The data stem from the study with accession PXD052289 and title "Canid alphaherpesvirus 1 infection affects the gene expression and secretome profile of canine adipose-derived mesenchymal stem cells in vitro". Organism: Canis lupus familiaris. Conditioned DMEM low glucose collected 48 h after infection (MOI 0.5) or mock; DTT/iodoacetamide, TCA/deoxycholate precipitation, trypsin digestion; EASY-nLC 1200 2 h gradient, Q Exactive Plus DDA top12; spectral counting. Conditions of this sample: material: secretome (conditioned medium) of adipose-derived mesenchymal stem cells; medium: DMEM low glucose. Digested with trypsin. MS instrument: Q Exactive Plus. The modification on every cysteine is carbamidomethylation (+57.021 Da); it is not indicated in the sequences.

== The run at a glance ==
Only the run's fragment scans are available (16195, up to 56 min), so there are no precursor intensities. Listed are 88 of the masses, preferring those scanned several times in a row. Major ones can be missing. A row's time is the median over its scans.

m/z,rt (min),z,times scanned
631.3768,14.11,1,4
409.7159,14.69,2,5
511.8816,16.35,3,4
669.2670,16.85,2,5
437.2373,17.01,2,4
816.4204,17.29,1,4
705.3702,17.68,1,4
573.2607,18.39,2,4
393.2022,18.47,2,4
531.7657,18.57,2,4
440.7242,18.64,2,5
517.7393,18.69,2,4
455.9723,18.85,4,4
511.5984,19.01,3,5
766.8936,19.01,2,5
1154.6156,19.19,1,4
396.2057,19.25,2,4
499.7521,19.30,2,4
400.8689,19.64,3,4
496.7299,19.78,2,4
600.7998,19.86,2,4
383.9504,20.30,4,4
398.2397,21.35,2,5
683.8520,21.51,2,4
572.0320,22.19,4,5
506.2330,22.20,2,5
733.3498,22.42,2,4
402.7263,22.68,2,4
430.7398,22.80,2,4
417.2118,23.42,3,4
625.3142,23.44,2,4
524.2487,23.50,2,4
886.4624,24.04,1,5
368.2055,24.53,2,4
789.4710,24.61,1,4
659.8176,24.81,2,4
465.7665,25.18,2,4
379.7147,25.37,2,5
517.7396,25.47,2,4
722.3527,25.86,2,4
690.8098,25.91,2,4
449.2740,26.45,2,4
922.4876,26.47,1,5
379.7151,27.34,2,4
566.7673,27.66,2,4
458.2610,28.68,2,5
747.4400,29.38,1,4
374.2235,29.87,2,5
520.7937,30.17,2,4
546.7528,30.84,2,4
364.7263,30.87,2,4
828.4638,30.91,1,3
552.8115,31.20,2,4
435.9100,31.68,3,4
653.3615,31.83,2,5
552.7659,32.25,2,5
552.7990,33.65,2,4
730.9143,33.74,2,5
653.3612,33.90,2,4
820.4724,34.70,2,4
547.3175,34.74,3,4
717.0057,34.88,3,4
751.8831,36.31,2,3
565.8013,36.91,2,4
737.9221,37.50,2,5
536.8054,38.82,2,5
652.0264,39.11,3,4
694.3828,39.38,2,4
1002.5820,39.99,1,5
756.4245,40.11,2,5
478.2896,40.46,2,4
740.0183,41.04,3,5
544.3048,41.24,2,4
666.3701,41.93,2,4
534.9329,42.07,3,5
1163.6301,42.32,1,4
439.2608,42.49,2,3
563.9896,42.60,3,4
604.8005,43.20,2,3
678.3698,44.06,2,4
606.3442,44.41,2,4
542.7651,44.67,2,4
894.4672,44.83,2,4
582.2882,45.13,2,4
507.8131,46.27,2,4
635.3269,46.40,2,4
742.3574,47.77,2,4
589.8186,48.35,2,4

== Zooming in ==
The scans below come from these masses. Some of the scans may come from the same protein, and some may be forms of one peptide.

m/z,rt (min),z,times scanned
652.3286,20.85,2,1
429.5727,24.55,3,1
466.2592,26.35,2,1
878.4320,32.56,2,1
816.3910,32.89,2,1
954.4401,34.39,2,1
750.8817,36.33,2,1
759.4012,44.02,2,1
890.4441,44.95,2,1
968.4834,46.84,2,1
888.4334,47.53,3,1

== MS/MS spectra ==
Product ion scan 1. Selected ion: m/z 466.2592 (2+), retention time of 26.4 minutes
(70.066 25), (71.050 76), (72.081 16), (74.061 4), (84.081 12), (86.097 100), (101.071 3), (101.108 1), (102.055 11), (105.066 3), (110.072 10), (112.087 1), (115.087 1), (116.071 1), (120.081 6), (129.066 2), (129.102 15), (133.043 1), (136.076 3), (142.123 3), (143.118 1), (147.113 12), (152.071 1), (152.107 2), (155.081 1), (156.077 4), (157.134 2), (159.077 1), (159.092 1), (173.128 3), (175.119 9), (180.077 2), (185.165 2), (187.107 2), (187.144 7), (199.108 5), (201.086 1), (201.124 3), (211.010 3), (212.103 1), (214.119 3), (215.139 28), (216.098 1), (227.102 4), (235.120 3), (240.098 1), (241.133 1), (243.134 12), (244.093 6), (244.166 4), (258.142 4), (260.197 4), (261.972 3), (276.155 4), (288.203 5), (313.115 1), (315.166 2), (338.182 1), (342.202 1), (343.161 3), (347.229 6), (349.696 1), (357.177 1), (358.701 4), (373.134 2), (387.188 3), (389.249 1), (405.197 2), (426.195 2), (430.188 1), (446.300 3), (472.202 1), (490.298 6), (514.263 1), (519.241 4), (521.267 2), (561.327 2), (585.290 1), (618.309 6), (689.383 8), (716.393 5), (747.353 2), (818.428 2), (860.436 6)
Peaks accounted for: 72.08 imm(V) | 84.08 imm(K-NH3) | 86.10 imm(L/I) | 101.11 imm(K) | 102.06 imm(E) | 129.10 y1-H2O+ | 147.11 y1+ | 215.14 a2+ | 243.13 b2+ | 244.09 internal GAD | 260.20 y2+ | 343.16 internal GADV | 347.23 y3+ | 373.13 internal EGAD | 446.30 y4+ | 561.33 y5+ | 585.29 b6+ | 689.38 y7+ | 818.43 y8+
Shortlist:
1) LEGADVSLK [0.99]
Source protein: AHNAK nucleoprotein (AHNAK, A0A8C0MJ24)

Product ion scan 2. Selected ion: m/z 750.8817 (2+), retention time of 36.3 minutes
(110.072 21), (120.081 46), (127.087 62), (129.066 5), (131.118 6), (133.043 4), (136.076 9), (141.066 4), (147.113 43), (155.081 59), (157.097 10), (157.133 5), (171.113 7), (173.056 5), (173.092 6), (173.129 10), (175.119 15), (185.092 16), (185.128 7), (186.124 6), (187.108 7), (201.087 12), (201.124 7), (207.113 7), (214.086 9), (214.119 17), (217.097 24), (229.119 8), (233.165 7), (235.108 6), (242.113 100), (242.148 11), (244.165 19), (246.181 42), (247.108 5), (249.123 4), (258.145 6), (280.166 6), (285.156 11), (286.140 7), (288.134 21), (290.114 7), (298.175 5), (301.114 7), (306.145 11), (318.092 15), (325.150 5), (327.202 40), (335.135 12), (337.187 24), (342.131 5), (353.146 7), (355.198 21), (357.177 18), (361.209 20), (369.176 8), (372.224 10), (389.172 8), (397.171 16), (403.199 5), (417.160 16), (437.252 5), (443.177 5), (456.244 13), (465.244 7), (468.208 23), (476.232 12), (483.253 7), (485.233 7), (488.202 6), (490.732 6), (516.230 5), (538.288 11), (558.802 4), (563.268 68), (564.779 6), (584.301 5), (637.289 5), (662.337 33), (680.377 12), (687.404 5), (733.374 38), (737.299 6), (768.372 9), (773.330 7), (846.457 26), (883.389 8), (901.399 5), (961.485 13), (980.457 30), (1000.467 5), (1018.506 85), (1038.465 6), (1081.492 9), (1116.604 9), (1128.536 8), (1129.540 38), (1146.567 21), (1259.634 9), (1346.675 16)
Peaks accounted for: 127.09 a2+ | 147.11 y1+ | 155.08 b2+ | 157.10 internal PS-CO | 157.13 internal LA-CO | 171.11 internal AV | 173.06 internal GD | 173.13 internal SL-CO | 185.09 internal PS | 185.13 internal LA | 187.11 internal VS | 201.12 internal SL | 214.12 a3+ | 229.12 internal DL | 242.11 b3+ | 242.15 internal LQ | 246.18 y2+ | 258.15 internal AVS | 280.17 internal PSL-H2O | 286.14 internal GDL | 298.18 internal PSL | 301.11 internal QGD | 318.09 internal SDD | 327.20 a4+ | 337.19 b4-H2O+ | 355.20 b4+ | 357.18 internal GDLA | 361.21 y3+ | 417.16 internal VSDD | 465.24 b5-H2O+ | 476.23 y4+ | 483.25 b5+ | 563.27 y5+ | 564.78 y11-H2O++ | 637.29 b7-H2O+ | 662.34 y6+ | 733.37 y7+ | 846.46 y8+ | 961.49 y9+ | 1018.51 y10+ | 1129.54 y11-NH3+ | 1146.57 y11+ | 1346.68 y13+
Shortlist:
1) GPSLQGDLAVSDDVK [0.99]
Source protein: AHNAK nucleoprotein (AHNAK, A0A8C0MJ24)

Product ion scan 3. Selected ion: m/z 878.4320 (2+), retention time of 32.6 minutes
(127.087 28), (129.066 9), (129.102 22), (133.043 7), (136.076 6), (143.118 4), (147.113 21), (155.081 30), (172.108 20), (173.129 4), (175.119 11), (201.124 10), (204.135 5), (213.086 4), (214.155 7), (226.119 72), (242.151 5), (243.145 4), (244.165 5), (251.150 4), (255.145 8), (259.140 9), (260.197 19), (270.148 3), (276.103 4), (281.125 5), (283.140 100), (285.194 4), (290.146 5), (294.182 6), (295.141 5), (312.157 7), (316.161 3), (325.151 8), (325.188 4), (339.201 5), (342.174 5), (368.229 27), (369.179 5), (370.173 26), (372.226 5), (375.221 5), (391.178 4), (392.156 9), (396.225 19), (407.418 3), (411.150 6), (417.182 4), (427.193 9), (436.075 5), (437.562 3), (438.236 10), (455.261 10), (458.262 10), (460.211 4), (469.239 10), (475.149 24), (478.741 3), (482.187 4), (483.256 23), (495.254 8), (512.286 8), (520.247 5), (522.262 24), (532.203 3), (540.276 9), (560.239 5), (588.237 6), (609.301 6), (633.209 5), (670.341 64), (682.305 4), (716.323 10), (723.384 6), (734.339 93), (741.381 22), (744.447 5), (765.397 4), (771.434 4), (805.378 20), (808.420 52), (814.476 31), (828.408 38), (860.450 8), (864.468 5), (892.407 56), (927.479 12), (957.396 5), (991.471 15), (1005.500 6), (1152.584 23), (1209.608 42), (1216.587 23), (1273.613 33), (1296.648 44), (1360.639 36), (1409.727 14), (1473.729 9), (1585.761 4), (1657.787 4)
Peaks accounted for: 127.09 a2+ | 129.10 y1-H2O+ | 147.11 y1+ | 155.08 b2+ | 173.13 internal IS-CO | 201.12 internal IS | 213.09 internal PD | 214.16 internal QI-CO | 226.12 internal PQ | 242.15 internal QI | 255.15 a3+ | 260.20 y2+ | 283.14 b3+ | 325.19 internal PQV | 339.20 internal PQI | 368.23 a4+ | 370.17 internal SGPQ | 375.22 y3+ | 396.23 b4+ | 455.26 a5+ | 458.26 y4-CH4SO+ | 475.15 internal PDM(ox)D | 483.26 b5+ | 512.29 a6+ | 522.26 y4+ | 540.28 b6+ | 588.24 internal PDM(ox)DL | 670.34 y6-CH4SO+ | 716.32 y6-H2O+ | 734.34 y6+ | 741.38 y7-CH4SO+ | 765.40 b8+ | 805.38 y7+ | 828.41 y8-CH4SO+ | 864.47 b9+ | 892.41 y8+ | 927.48 y9-CH4SO+ | 991.47 y9+ | 1005.50 b11-NH3+ | 1152.58 y11-CH4SO+ | 1209.61 y12-CH4SO+ | 1216.59 y11+ | 1273.61 y12+ | 1296.65 y13-CH4SO+ | 1360.64 y13+ | 1409.73 y14-CH4SO+ | 1473.73 y14+
Shortlist:
1) GPQISGPQVSAPDM(ox)DLK [0.99]
Source protein: AHNAK nucleoprotein (AHNAK, A0A8C0MJ24)

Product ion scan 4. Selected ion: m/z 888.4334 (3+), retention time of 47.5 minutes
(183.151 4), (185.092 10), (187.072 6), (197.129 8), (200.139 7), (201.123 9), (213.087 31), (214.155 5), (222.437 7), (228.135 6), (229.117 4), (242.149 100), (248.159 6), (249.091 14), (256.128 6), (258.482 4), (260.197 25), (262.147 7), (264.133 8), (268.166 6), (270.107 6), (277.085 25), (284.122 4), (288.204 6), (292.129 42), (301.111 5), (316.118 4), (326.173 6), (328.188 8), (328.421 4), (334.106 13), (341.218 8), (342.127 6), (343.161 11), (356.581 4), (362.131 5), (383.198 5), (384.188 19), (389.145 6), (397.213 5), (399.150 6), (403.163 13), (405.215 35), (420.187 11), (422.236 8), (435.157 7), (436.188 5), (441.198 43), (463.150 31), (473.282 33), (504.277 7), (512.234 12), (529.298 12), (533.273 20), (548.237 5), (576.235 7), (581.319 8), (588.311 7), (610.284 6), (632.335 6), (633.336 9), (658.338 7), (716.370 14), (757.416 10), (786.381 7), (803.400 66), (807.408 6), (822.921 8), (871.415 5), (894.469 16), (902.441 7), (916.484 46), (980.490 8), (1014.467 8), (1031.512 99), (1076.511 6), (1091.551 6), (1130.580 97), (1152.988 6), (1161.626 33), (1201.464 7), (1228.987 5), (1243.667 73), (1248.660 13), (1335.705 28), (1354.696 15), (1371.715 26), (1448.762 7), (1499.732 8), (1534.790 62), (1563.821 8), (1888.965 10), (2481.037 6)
Peaks accounted for: 213.09 b2-CH4SO+ | 249.09 a2+ | 260.20 y2+ | 270.11 b3-CH4SO+ | 277.09 b2+ | 334.11 b3+ | 399.15 b4-CH4SO+ | 435.16 a4+ | 463.15 b4+ | 504.28 y9++ | 512.23 b5-CH4SO+ | 529.30 y5+ | 548.24 a5+ | 576.24 b5+ | 581.32 y11++ | 658.34 y6+ | 716.37 y14-NH3++ | 757.42 y7+ | 894.47 y8+ | 980.49 y19++ | 1161.63 y11+ | 1248.66 y12+ | 1335.71 y13+ | 1448.76 y14+ | 1563.82 y15+ | 1888.97 y18+
Shortlist:
1) M(ox)EGEIQAPDLDISSPGIHVEGPDIK [0.99]
Source protein: AHNAK nucleoprotein (AHNAK, A0A8C0MJ24)

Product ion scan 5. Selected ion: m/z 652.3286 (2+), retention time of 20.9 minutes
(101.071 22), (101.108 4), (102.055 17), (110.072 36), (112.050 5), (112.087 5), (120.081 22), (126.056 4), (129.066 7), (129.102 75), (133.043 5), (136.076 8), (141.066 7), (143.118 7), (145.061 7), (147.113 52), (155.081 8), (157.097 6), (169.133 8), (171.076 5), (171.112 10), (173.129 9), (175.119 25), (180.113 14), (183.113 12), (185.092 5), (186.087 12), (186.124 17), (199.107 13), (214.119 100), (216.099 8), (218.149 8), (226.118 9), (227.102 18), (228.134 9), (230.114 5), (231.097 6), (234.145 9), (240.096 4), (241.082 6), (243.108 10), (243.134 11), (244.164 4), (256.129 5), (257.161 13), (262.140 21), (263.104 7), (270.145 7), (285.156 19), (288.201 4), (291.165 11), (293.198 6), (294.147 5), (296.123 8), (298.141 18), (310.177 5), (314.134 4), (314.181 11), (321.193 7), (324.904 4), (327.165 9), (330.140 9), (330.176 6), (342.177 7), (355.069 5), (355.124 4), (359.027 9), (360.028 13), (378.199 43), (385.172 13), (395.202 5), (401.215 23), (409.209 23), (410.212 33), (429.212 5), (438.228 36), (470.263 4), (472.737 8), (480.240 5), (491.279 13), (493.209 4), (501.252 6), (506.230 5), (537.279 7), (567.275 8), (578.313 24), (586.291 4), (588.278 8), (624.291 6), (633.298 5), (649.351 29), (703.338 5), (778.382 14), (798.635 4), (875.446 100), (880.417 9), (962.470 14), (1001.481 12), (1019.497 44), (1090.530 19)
Peaks accounted for: 101.07 internal AG-CO | 101.11 imm(K) | 102.06 imm(E) | 129.07 internal AG | 129.10 y1-H2O+ | 143.12 internal VA-CO | 145.06 internal GS | 147.11 y1+ | 157.10 internal GV | 171.11 internal VA | 185.09 internal SP | 186.12 a3+ | 199.11 internal PE-CO | 214.12 b3+ | 216.10 internal AGS | 227.10 internal PE | 228.13 internal GVA | 234.15 y2+ | 257.16 a4+ | 285.16 b4+ | 291.17 y3+ | 296.12 internal SPE-H2O | 298.14 internal PEA | 314.13 internal SPE | 314.18 a5+ | 342.18 b5+ | 378.20 y4+ | 385.17 internal SPEA | 401.22 a6+ | 429.21 b6+ | 438.23 y9++ | 472.74 y10-H2O++ | 491.28 y5+ | 501.25 y11-H2O++ | 578.31 y6+ | 586.29 y13-H2O++ | 649.35 y7+ | 778.38 y8+ | 875.45 y9+ | 962.47 y10+ | 1001.48 y11-H2O+ | 1019.50 y11+ | 1090.53 y12+
Shortlist:
1) GGVAGSPEASISGSK [0.99]
Source protein: AHNAK nucleoprotein (AHNAK, A0A8C0MJ24)

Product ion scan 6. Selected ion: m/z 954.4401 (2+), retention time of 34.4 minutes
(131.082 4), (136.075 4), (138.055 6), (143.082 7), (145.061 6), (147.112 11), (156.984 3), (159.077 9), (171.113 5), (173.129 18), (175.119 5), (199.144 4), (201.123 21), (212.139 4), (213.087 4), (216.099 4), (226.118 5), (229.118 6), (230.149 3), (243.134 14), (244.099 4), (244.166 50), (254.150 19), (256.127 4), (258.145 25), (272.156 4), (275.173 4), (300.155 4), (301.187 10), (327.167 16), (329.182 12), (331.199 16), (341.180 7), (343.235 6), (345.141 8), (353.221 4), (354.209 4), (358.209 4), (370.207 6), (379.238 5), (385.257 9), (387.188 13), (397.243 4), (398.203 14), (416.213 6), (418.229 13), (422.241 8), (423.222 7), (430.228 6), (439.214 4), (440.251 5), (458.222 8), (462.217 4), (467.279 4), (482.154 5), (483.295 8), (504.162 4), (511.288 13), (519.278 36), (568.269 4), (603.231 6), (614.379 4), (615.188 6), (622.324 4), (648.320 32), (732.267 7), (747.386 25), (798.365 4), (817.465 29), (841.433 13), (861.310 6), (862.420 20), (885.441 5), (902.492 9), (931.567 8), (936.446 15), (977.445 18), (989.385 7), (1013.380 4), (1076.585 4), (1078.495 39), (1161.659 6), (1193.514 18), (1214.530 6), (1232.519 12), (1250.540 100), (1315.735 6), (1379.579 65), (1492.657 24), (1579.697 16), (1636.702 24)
Peaks accounted for: 131.08 a2+ | 145.06 internal GS | 147.11 y1+ | 159.08 b2+ | 171.11 internal LG | 173.13 internal SL-CO | 201.12 internal SL | 229.12 internal VE | 243.13 internal LE | 244.17 y2+ | 254.15 b3-H2O+ | 258.15 internal SLG | 272.16 b3+ | 300.16 internal LEG | 301.19 a4+ | 329.18 b4+ | 331.20 y3+ | 387.19 internal GSLE | 398.20 b5-H2O+ | 416.21 b5+ | 418.23 y4+ | 511.29 b6-H2O+ | 519.28 y5+ | 648.32 y6+ | 747.39 y7+ | 862.42 y8+ | 977.45 y9+ | 1078.50 y10+ | 1193.51 y11+ | 1232.52 y12-H2O+ | 1250.54 y12+ | 1379.58 y13+ | 1492.66 y14+ | 1579.70 y15+ | 1636.70 y16+
Shortlist:
1) ASLGSLEGDTDDVETSSPK [0.99]
Source protein: AHNAK nucleoprotein (AHNAK, A0A8C0MJ24)

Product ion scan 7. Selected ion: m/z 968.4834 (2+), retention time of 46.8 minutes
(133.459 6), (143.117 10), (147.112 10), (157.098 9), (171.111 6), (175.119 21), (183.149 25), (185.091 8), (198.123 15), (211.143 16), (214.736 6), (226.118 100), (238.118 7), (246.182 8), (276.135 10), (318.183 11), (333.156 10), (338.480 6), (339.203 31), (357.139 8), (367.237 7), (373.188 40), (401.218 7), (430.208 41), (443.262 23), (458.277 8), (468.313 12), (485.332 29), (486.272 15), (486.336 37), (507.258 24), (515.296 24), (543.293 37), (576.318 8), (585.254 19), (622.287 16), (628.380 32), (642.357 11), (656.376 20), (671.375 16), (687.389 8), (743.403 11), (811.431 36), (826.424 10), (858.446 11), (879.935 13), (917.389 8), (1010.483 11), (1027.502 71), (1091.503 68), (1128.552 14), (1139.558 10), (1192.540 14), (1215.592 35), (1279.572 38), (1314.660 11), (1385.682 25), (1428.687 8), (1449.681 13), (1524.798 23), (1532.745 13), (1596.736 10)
Peaks accounted for: 147.11 y1+ | 183.15 a2+ | 211.14 b2+ | 246.18 y2+ | 318.18 internal FGI | 333.16 internal QFG | 339.20 b3+ | 357.14 internal PGSD | 373.19 internal PQF | 430.21 internal PQFG | 443.26 y4-CH4SO+ | 458.28 a4+ | 486.27 b4+ | 507.26 y4+ | 515.30 a5+ | 543.29 b5+ | 622.29 y5+ | 628.38 a6+ | 656.38 b6+ | 743.40 b7+ | 1027.50 y10-CH4SO+ | 1091.50 y10+ | 1128.55 y11-CH4SO+ | 1192.54 y11+ | 1279.57 y12+ | 1385.68 y14-CH4SO+ | 1428.69 b14+ | 1449.68 y14+ | 1532.75 y15-CH4SO+ | 1596.74 y15+
Shortlist:
1) LPQFGISTPGSDLDM(ox)NVK isolated at M+1 [0.99]
Source protein: AHNAK nucleoprotein (AHNAK, A0A8C0MJ24)

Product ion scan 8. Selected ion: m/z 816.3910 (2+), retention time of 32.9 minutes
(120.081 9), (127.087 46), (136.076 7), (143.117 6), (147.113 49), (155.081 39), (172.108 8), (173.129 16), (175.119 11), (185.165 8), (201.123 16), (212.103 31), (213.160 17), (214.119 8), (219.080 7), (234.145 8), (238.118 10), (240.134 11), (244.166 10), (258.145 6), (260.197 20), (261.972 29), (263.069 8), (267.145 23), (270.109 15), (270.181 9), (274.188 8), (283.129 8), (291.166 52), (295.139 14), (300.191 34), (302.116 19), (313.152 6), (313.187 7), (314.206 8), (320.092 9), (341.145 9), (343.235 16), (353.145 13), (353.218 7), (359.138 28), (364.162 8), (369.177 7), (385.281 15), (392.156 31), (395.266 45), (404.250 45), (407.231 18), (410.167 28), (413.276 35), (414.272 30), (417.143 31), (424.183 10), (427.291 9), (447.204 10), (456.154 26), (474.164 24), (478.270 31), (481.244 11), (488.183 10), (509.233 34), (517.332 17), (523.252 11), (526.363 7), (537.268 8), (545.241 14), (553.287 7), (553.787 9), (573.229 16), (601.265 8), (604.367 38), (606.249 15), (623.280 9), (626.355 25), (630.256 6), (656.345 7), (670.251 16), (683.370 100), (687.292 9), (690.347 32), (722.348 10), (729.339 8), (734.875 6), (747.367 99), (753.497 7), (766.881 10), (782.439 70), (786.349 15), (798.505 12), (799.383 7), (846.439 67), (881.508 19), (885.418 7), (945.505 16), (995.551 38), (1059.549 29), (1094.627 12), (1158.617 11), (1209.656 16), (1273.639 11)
Peaks accounted for: 127.09 a2+ | 147.11 y1+ | 155.08 b2+ | 212.10 b3+ | 260.20 y2+ | 270.11 internal GPD | 295.14 b4-CH4SO+ | 302.12 internal PGM(ox) | 313.19 internal VNV | 320.09 internal GM(ox)D | 341.15 internal GPDA | 343.24 y3-CH4SO+ | 353.22 internal VVGP | 359.14 b4+ | 369.18 internal VGPD | 407.23 y3+ | 410.17 b5-CH4SO+ | 414.27 y4-CH4SO+ | 417.14 internal PGM(ox)D | 456.15 b5-H2O+ | 474.16 b5+ | 478.27 y4+ | 509.23 b6-CH4SO+ | 545.24 a6+ | 573.23 b6+ | 623.28 b7-CH4SO+ | 630.26 internal PGM(ox)DVN | 670.25 b7-NH3+ | 683.37 y7-CH4SO+ | 690.35 y6+ | 722.35 b8-CH4SO+ | 747.37 y7+ | 782.44 y8-CH4SO+ | 786.35 b8+ | 846.44 y8+ | 881.51 y9-CH4SO+ | 885.42 b9+ | 945.51 y9+ | 995.55 y10-CH4SO+ | 1059.55 y10+ | 1158.62 y11+ | 1273.64 y12+
Shortlist:
1) GPGM(ox)DVNVVGPDAM(ox)LK [0.99]
Source protein: AHNAK nucleoprotein (AHNAK, A0A8C0MJ24)

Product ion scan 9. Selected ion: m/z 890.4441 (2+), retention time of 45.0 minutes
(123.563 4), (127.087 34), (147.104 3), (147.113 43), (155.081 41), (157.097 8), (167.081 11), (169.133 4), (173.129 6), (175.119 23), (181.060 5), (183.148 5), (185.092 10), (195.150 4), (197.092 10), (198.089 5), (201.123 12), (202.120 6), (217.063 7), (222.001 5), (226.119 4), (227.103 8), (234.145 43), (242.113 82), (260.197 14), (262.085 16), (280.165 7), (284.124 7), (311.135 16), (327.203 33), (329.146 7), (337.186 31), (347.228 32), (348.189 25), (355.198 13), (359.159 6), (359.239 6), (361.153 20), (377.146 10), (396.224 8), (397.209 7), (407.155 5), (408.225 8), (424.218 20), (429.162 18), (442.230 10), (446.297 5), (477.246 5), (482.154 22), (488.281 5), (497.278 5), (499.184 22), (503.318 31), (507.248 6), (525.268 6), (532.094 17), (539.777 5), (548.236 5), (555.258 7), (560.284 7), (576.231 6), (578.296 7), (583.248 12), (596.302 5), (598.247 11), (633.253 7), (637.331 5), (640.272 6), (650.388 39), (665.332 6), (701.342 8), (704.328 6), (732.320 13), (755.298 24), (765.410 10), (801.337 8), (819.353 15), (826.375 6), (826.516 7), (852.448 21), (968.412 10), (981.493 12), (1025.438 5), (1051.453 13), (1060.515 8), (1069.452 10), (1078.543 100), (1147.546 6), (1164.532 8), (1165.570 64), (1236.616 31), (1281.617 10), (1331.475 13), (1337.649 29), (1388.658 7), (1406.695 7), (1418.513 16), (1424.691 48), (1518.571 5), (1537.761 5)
Peaks accounted for: 127.09 a2+ | 147.11 y1+ | 155.08 b2+ | 157.10 internal GV | 167.08 internal PS-H2O | 173.13 internal SL-CO | 185.09 internal PS | 201.12 internal SL | 227.10 internal PE | 242.11 b3+ | 260.20 y2+ | 327.20 a4+ | 337.19 b4-H2O+ | 347.23 y3+ | 355.20 b4+ | 407.16 internal SDFG | 424.22 b5-H2O+ | 429.16 internal PESD | 442.23 b5+ | 446.30 y4+ | 503.32 y5+ | 525.27 b6-H2O+ | 539.78 y10++ | 576.23 internal PESDF | 596.30 b7-H2O+ | 633.25 internal PESDFG | 650.39 y6+ | 701.34 b8+ | 704.33 y14-NH3++ | 765.41 y7+ | 852.45 y8+ | 981.49 y9+ | 1078.54 y10+ | 1165.57 y11+ | 1236.62 y12+ | 1337.65 y13+ | 1406.70 y14-H2O+ | 1424.69 y14+ | 1537.76 y15+
Shortlist:
1) GPSLSTASPESDFGVSLK isolated at M+1 [0.99]
Source protein: AHNAK nucleoprotein (AHNAK, A0A8C0MJ24)

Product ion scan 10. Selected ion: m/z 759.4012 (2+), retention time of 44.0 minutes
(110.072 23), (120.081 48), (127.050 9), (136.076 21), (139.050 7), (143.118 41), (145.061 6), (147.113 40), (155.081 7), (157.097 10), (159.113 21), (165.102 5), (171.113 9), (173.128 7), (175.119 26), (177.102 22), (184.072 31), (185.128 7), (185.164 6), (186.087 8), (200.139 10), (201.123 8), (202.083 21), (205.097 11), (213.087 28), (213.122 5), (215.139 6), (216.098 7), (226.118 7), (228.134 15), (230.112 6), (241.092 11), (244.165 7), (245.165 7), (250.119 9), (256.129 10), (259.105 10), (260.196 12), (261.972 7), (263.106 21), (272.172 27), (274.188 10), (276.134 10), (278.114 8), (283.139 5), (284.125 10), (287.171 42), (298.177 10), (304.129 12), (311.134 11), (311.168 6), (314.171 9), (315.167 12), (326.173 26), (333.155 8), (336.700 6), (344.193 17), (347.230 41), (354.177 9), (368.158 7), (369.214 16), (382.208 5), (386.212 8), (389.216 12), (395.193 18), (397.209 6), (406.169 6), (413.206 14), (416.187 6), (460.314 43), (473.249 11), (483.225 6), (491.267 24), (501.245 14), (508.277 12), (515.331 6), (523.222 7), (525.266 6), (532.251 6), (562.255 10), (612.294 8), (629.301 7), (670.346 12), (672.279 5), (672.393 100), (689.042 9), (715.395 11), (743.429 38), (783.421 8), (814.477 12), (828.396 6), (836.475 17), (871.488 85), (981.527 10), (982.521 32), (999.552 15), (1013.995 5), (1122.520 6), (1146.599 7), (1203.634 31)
Peaks accounted for: 120.08 imm(F) | 127.05 b2-H2O+ | 143.12 internal GI-CO | 145.06 b2+ | 147.11 y1+ | 171.11 internal GI | 173.13 internal IS-CO | 177.10 internal GF-CO | 184.07 b3-H2O+ | 186.09 internal QG | 201.12 internal IS | 202.08 b3+ | 205.10 internal GF | 213.09 internal PD | 228.13 internal GIG | 260.20 y2+ | 276.13 internal FQ | 284.13 internal APD | 287.17 a4+ | 315.17 b4+ | 326.17 internal PDI | 333.16 internal GFQ | 347.23 y3+ | 354.18 b5-H2O+ | 397.21 internal APDI | 413.21 internal PDIS | 460.31 y4+ | 491.27 y10-H2O++ | 501.25 b6-H2O+ | 629.30 b7-H2O+ | 672.39 y6+ | 743.43 y7+ | 814.48 y8+ | 828.40 b10-H2O+ | 871.49 y9+ | 981.53 y10-H2O+ | 982.52 y10-NH3+ | 999.55 y10+ | 1203.63 y12+
Shortlist:
1) GSGIGFQGAAPDISIK [0.99]
Source protein: AHNAK nucleoprotein (AHNAK, A0A8C0MJ24)

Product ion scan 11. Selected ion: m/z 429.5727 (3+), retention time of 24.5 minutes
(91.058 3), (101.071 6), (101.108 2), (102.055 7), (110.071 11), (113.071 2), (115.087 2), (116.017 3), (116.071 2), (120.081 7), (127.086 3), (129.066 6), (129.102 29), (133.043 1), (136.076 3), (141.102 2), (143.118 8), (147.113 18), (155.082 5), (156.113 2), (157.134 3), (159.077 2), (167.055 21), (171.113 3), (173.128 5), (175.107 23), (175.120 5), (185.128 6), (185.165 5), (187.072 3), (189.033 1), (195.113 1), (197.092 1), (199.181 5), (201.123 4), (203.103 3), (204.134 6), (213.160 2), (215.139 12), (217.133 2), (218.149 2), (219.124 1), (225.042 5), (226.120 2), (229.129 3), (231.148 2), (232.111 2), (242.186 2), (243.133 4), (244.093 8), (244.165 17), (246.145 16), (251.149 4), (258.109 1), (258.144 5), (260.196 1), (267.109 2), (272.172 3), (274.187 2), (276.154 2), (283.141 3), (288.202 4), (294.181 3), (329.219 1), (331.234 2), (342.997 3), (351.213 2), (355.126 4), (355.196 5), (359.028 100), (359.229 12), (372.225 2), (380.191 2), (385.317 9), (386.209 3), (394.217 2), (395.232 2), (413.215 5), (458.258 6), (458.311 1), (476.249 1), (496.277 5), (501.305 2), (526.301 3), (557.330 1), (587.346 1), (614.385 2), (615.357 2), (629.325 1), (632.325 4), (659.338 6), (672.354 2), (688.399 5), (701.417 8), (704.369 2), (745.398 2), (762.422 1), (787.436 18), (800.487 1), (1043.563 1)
Peaks accounted for: 101.11 imm(K) | 102.06 imm(E) | 129.10 y1-H2O+ | 147.11 y1+ | 215.14 a2+ | 243.13 b2+ | 244.17 y2+ | 351.21 y6++ | 355.20 y3-H2O+ | 458.26 y8++ | 501.31 y4+ | 614.39 y5+ | 701.42 y6+ | 800.49 y7+ | 1043.56 y10+
Shortlist:
1) LEGADVSLKEPK isolated at M+1 [0.90]
Source protein: AHNAK nucleoprotein (AHNAK, A0A8C0MJ24)

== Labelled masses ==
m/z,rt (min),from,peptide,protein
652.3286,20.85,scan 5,GGVAGSPEASISGSK,AHNAK
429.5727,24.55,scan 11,LEGADVSLKEPK isolated at M+1,AHNAK
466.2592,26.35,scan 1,LEGADVSLK,AHNAK
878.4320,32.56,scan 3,GPQISGPQVSAPDM(ox)DLK,AHNAK
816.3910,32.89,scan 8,GPGM(ox)DVNVVGPDAM(ox)LK,AHNAK
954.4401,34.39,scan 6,ASLGSLEGDTDDVETSSPK,AHNAK
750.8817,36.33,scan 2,GPSLQGDLAVSDDVK,AHNAK
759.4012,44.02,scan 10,GSGIGFQGAAPDISIK,AHNAK
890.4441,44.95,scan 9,GPSLSTASPESDFGVSLK isolated at M+1,AHNAK
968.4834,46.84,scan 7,LPQFGISTPGSDLDM(ox)NVK isolated at M+1,AHNAK
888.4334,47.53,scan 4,M(ox)EGEIQAPDLDISSPGIHVEGPDIK,AHNAK

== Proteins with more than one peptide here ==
- Scans 1, 2, 3, 4, 5, 6, 7, 8, 9, 10 and 11: 11 peptides of AHNAK nucleoprotein (AHNAK, A0A8C0MJ24). These scans cover residues 5302-5317, 5358-5382, 5519-5530, 5613-5627, 5654-5671, 5695-5711, 5785-5818, 5976-5990 and 5998-6016 of its 6134 residues.